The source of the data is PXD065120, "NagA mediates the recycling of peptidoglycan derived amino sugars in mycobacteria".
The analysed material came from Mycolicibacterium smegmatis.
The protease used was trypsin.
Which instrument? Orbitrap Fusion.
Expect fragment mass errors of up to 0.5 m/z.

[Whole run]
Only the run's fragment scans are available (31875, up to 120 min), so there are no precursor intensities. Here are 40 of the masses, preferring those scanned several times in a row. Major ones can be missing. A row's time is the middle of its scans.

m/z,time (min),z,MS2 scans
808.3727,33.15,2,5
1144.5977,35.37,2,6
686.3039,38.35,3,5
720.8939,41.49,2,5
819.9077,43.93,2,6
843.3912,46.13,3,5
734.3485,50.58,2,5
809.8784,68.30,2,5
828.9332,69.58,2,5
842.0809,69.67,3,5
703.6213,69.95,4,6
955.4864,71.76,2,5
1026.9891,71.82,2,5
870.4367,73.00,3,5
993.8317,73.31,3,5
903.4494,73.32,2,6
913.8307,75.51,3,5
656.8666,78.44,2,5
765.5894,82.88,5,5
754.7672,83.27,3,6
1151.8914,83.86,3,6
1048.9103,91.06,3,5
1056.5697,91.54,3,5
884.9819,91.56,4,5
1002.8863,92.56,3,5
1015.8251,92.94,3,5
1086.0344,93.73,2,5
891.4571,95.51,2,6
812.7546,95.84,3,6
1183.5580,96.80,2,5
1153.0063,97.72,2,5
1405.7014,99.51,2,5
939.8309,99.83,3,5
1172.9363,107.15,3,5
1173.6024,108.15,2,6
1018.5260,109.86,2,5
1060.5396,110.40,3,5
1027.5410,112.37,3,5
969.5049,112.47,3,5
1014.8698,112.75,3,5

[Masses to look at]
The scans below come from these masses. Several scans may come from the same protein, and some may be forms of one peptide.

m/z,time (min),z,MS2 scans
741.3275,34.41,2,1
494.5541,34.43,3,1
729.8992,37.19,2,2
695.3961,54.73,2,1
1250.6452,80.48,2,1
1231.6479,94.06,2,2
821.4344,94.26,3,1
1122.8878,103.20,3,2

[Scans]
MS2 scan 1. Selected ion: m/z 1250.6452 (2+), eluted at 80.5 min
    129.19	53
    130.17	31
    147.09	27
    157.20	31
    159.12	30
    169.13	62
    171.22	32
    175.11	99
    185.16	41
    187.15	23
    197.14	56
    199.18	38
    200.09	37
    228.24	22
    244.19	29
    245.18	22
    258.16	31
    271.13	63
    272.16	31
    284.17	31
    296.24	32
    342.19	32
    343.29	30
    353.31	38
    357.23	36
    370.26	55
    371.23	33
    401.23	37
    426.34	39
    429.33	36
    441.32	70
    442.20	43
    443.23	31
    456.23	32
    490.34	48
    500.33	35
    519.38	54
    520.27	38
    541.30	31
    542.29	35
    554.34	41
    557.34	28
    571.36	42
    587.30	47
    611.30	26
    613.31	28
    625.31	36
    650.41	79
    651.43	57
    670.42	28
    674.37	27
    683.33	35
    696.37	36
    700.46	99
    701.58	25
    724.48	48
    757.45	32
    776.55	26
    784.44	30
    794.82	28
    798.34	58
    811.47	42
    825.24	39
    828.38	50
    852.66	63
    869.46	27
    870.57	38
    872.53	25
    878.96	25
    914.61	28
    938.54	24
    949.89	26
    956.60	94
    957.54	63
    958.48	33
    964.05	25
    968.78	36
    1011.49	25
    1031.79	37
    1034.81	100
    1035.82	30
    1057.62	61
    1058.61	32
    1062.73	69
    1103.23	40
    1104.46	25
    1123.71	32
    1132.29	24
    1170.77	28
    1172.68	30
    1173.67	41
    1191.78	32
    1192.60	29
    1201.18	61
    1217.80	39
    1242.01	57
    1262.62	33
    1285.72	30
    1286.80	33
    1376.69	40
Candidate peptides:
  VPVFSGHSLSINAEFSQPISVER (0.99)
From: Aspartate-semialdehyde dehydrogenase (asd, A0R5N7)
Peak identities:
* 175.11 = y1
* 700.46 = y6
* 1062.73 = y9
* 169.13 = a2
* 1201.18 = y22++
* 1242.01 = parent-H2O++
* 197.14 = b2
* 828.38 = y7
* 724.48 = b7
* 490.34 = y4
* 587.30 = b6
* 811.47 = b8
* 1103.23 = y20++
* 1376.69 = y12
* 1262.62 = y11
* 1191.78 = y10
* 296.24 = b3
* 1192.60 = y10 M+1
* 701.58 = y6 M+1
* 1011.49 = b10

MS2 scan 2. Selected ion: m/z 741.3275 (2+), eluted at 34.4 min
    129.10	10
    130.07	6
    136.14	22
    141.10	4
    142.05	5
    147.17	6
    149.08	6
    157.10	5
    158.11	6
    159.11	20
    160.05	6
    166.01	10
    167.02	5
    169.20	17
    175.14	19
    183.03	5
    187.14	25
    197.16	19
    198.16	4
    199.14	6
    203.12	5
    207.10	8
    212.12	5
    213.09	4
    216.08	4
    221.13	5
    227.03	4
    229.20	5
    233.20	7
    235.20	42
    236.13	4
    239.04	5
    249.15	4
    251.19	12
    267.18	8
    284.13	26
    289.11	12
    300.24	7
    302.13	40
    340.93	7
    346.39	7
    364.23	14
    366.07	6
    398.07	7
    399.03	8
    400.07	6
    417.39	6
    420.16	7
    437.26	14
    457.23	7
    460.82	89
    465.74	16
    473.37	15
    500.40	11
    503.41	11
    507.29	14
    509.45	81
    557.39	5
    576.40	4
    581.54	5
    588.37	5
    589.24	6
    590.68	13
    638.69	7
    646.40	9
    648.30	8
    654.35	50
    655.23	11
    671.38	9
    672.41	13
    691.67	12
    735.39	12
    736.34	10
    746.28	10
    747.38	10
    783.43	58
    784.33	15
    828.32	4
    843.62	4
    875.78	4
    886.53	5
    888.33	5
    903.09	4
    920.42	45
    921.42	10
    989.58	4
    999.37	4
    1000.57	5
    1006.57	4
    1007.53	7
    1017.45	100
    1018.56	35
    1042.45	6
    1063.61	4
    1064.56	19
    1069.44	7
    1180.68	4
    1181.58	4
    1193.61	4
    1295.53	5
Candidate peptides:
  VSDYPHEFSGGMR (0.99)
From: Oligopeptide/dipeptide ABC transporter, ATPase subunit (MSMEI_0624, I7F683)
Peak identities:
* 1017.45 = y9
* 460.82 = y8++
* 509.45 = y9++
* 783.43 = y7
* 654.35 = y6
* 920.42 = y8
* 302.13 = b3
* 1018.56 = y9 M+1
* 284.13 = b3-H2O
* 187.14 = b2
* 136.14 = immonium Y
* 159.11 = a2
* 175.14 = y1
* 169.20 = b2-H2O
* 784.33 = y7 M+1
* 507.29 = y5
* 437.26 = a4
* 289.11 = y2-NH3
* 655.23 = y6 M+1
* 500.40 = y9-H2O++
* 921.42 = y8 M+1
* 671.38 = a6
* 648.30 = y11++
* 420.16 = y4
* 158.11 = y1-NH3
* 157.10 = y1-H2O
* 1295.53 = y11
* 1180.68 = y10
* 828.32 = b7

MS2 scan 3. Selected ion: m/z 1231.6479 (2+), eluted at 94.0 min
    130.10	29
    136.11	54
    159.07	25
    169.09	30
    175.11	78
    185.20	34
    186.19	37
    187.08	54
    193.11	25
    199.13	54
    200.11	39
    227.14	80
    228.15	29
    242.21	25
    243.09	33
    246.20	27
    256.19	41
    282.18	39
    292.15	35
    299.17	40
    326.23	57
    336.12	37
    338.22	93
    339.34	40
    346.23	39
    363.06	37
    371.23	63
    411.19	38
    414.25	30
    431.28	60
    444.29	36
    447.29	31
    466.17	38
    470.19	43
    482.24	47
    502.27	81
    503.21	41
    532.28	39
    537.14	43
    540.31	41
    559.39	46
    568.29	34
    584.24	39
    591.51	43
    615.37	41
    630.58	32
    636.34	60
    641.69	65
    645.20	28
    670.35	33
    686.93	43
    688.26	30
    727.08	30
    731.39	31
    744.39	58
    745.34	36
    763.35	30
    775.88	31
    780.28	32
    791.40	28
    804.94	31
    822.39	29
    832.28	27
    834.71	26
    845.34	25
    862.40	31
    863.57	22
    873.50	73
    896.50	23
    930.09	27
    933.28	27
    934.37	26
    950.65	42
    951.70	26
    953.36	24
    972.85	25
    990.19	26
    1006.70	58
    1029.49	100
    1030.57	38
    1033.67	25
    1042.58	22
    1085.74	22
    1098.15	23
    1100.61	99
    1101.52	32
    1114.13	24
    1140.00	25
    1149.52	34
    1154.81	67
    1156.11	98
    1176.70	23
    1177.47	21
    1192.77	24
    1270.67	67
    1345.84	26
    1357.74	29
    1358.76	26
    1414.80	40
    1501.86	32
Candidate peptides:
  LIVSSYQAVSGSGIAGVEELAGQAR (0.99)
From: Aspartate-semialdehyde dehydrogenase (asd, A0R5N7)
Peak identities:
* 1029.49 = y10
* 1100.61 = y11
* 502.27 = y5
* 227.14 = b2
* 175.11 = y1
* 873.50 = y8
* 1270.67 = y13
* 431.28 = y4
* 744.39 = y7
* 326.23 = b3
* 136.11 = immonium Y
* 199.13 = a2
* 615.37 = y6
* 1414.80 = y15
* 1030.57 = y10 M+1
* 745.34 = y7 M+1
* 1501.86 = y16
* 1101.52 = y11 M+1
* 862.40 = b8
* 1357.74 = y14
* 791.40 = b7
* 246.20 = y2
* 1358.76 = y14 M+1
* 845.34 = b8-NH3
* 863.57 = b8 M+1

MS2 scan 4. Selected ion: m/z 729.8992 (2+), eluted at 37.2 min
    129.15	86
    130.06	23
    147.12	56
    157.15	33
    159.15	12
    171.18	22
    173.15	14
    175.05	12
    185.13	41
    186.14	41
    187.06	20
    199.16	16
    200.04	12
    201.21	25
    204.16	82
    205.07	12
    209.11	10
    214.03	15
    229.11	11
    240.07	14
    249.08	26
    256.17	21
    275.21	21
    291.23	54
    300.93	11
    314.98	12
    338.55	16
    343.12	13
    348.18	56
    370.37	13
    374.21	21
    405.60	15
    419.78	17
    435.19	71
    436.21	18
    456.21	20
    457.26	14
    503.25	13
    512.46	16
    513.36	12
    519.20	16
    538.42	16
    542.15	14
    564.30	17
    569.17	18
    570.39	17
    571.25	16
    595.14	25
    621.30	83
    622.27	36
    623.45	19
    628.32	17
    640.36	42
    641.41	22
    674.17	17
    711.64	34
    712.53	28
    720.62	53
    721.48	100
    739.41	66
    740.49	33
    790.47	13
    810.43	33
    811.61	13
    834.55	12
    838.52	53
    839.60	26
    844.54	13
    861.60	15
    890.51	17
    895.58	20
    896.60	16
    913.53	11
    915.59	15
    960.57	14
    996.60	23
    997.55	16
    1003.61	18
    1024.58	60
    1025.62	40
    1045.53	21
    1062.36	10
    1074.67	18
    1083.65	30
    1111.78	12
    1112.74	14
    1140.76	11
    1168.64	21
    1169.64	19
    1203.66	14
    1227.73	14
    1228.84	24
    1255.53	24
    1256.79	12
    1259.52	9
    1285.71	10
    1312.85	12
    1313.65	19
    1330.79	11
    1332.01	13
Candidate peptides:
  RGEILAVVGESGSGK (0.99)
From: Oligopeptide/dipeptide ABC transporter, ATPase subunit (MSMEI_0624, I7F683)
Peak identities:
* 129.15 = a1
* 621.30 = y7
* 204.16 = y2
* 435.19 = y5
* 739.41 = b7
* 1024.58 = b10
* 147.12 = y1
* 348.18 = y4
* 291.23 = y3
* 838.52 = b8
* 720.62 = parent-H2O++
* 640.36 = b6
* 186.14 = a2
* 1025.62 = b10 M+1
* 622.27 = y7 M+1
* 740.49 = b7 M+1
* 839.60 = b8 M+1
* 996.60 = a10
* 641.41 = b6 M+1
* 1168.64 = b12
* 456.21 = b4
* 895.58 = b9
* 1169.64 = b12 M+1
* 436.21 = y5 M+1
* 1003.61 = y11
* 564.30 = y6
* 890.51 = y10
* 214.03 = b2
* 343.12 = b3
* 1285.71 = y14-NH3

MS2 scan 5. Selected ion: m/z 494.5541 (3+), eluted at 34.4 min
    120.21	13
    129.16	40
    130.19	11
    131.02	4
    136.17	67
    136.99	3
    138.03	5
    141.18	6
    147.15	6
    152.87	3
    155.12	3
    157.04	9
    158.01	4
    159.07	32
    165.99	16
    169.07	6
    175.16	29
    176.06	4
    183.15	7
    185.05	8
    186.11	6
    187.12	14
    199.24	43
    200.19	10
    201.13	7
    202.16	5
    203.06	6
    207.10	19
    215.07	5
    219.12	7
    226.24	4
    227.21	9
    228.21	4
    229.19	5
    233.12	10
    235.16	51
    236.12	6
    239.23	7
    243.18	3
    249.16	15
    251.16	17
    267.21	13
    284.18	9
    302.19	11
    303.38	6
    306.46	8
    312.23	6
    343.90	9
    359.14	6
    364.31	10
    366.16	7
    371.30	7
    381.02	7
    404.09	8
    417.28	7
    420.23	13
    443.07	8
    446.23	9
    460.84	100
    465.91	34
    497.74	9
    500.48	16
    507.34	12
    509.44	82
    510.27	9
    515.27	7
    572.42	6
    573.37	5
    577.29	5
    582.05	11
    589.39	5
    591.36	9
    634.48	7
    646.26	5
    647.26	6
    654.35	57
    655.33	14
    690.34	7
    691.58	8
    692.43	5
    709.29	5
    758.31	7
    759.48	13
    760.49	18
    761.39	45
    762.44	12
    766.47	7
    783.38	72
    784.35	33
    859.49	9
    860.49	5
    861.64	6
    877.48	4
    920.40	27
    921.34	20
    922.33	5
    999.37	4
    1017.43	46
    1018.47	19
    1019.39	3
The same neutral mass as scan 2, at another charge and at about the same time. The peaks in common include that scan's y1, y4, y5, y7, y8, y8++, y9 and y9++.
Candidate peptides:
  VSDYPHEFSGGMR (0.99)
From: Oligopeptide/dipeptide ABC transporter, ATPase subunit (MSMEI_0624, I7F683)
Peak identities:
* 460.84 = y8++
* 509.44 = y9++
* 783.38 = y7
* 136.17 = immonium Y
* 654.35 = y6 or b12++
* 1017.43 = y9
* 784.35 = y7 M+1
* 159.07 = a2
* 175.16 = y1
* 920.40 = y8
* 921.34 = y8 M+1
* 1018.47 = y9 M+1
* 187.12 = b2
* 420.23 = y4
* 120.21 = immonium F
* 507.34 = y5
* 302.19 = b3
* 157.04 = y1-H2O
* 284.18 = b3-H2O

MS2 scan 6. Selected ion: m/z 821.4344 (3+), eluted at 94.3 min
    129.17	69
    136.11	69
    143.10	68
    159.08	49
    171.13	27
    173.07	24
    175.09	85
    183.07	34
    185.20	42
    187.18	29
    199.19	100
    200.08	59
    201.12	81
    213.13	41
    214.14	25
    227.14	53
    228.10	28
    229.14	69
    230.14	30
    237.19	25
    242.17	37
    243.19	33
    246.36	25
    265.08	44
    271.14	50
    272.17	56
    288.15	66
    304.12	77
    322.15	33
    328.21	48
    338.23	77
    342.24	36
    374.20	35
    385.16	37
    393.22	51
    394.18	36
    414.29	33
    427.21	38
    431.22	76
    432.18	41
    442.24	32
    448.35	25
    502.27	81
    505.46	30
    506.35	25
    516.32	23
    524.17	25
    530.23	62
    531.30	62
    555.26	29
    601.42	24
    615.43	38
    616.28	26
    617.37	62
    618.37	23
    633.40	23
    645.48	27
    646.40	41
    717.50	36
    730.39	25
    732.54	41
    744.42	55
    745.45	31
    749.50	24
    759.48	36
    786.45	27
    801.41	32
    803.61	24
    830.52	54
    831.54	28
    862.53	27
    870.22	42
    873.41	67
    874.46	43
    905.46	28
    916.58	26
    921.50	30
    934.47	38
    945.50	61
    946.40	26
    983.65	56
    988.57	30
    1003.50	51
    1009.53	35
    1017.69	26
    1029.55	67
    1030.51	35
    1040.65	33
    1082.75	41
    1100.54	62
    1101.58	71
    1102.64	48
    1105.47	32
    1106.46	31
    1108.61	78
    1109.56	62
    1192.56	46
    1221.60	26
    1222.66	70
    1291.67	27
The same neutral mass as scan 3, in a different charge state and at about the same time. Shared peaks include scan 3's y1, y4, y5, y6, y7, y8, y10 and y11.
Candidate peptides:
  LIVSSYQAVSGSGIAGVEELAGQAR (0.99)
From: Aspartate-semialdehyde dehydrogenase (asd, A0R5N7)
Peak identities:
* 199.19 = a2
* 175.09 = y1
* 502.27 = y5
* 431.22 = y4
* 136.11 = immonium Y
* 873.41 = y8
* 1029.55 = y10
* 1100.54 = y11
* 744.42 = y7
* 227.14 = b2
* 1192.56 = b12
* 874.46 = y8 M+1
* 615.43 = y6
* 717.50 = b15++
* 374.20 = y3
* 1030.51 = y10 M+1
* 801.41 = y17++
* 1105.47 = b11
* 745.45 = y7 M+1
* 862.53 = b8
* 786.45 = b17-H2O++

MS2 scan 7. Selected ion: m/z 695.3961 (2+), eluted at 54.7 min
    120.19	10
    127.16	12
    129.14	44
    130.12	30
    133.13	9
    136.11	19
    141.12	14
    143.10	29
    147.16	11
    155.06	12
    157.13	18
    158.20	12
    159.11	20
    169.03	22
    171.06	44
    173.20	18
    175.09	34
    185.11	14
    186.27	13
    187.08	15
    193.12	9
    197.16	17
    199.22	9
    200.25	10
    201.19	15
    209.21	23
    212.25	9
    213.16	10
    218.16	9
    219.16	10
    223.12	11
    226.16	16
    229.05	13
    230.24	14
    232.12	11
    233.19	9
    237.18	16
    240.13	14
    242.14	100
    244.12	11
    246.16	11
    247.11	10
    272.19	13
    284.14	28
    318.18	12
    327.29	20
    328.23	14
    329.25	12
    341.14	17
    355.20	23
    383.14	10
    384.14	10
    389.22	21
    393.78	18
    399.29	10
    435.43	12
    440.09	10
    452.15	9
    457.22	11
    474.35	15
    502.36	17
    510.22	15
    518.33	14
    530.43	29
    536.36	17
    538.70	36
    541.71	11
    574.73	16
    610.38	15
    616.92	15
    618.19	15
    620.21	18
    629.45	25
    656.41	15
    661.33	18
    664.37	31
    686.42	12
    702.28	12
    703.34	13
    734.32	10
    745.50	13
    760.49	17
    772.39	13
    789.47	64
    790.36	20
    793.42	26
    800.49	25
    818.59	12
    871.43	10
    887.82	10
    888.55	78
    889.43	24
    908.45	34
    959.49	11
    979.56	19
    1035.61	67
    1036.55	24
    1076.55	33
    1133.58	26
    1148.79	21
Candidate peptides:
  GLALFVSGDNLRK (0.99)
From: Aspartate-semialdehyde dehydrogenase (asd, A0R5N7)
Peak identities:
* 242.14 = b3
* 888.55 = y8
* 1035.61 = y9
* 789.47 = y7
* 171.06 = b2
* 129.14 = y1-H2O
* 530.43 = y4
* 143.10 = a2
* 889.43 = y8 M+1
* 1036.55 = y9 M+1
* 355.20 = b4
* 1148.79 = y10
* 790.36 = y7 M+1
* 327.29 = a4
* 502.36 = b5
* 474.35 = a5
* 610.38 = y11++
* 518.33 = y9++
* 745.50 = b8
* 772.39 = y7-NH3
* 686.42 = parent-H2O++
* 147.16 = y1
* 399.29 = y3-NH3
* 120.19 = immonium F

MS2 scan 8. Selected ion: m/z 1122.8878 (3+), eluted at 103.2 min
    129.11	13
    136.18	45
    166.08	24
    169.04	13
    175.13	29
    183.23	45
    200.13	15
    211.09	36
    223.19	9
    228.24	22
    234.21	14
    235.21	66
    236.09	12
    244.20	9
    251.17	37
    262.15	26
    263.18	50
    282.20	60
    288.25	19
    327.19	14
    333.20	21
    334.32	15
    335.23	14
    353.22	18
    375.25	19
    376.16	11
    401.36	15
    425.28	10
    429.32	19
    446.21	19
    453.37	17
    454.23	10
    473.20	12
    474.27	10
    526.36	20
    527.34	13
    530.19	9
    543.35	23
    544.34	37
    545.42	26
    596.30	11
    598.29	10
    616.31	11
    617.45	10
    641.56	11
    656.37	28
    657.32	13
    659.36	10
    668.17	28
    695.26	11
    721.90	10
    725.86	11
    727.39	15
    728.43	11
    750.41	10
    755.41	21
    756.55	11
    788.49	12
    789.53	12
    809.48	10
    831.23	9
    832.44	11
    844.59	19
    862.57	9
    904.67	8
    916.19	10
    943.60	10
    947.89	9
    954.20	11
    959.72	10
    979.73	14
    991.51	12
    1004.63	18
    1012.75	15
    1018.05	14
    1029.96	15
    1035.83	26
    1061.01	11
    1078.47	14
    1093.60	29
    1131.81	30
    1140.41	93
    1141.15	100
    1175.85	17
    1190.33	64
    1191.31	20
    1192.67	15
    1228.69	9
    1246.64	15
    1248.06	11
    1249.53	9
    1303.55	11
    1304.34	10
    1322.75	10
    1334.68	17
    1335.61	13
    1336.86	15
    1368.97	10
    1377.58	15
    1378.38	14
Candidate peptides:
  YVAPIAFNIVPLAGNYVDDGSGETDEDQKLR (0.90)
From: Aspartate-semialdehyde dehydrogenase (asd, A0R5N7)
Peak identities:
* 1140.41 = y21++
* 235.21 = a2
* 263.18 = b2
* 136.18 = immonium Y
* 544.34 = y4 or b5
* 175.13 = y1
* 526.36 = y4-H2O or b5-H2O
* 288.25 = y2
* 1004.63 = y8
* 1334.68 = y12
* 1335.61 = y12 M+1
* 788.49 = y6
* 832.44 = y15++
* 659.36 = y5
* 959.72 = b18++

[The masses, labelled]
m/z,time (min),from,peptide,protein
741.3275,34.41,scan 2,VSDYPHEFSGGMR,"Oligopeptide/dipeptide ABC transporter, ATPase subunit (I7F683)"
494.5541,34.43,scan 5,VSDYPHEFSGGMR,"Oligopeptide/dipeptide ABC transporter, ATPase subunit (I7F683)"
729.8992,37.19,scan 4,RGEILAVVGESGSGK,"Oligopeptide/dipeptide ABC transporter, ATPase subunit (I7F683)"
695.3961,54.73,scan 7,GLALFVSGDNLRK,asd
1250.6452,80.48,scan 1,VPVFSGHSLSINAEFSQPISVER,asd
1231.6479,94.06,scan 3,LIVSSYQAVSGSGIAGVEELAGQAR,asd
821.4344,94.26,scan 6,LIVSSYQAVSGSGIAGVEELAGQAR,asd
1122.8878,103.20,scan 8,YVAPIAFNIVPLAGNYVDDGSGETDEDQKLR,asd

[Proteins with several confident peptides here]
- Scans 1, 3, 6, 7 and 8: 4 peptides of Aspartate-semialdehyde dehydrogenase (asd, A0R5N7). These scans cover residues 152-176, 200-230, 251-273 and 317-329 of its 346 residues.
- Scans 2, 4 and 5: 2 peptides of Oligopeptide/dipeptide ABC transporter, ATPase subunit (MSMEI_0624, I7F683). These scans cover residues 33-47 and 148-160 of its 328 residues.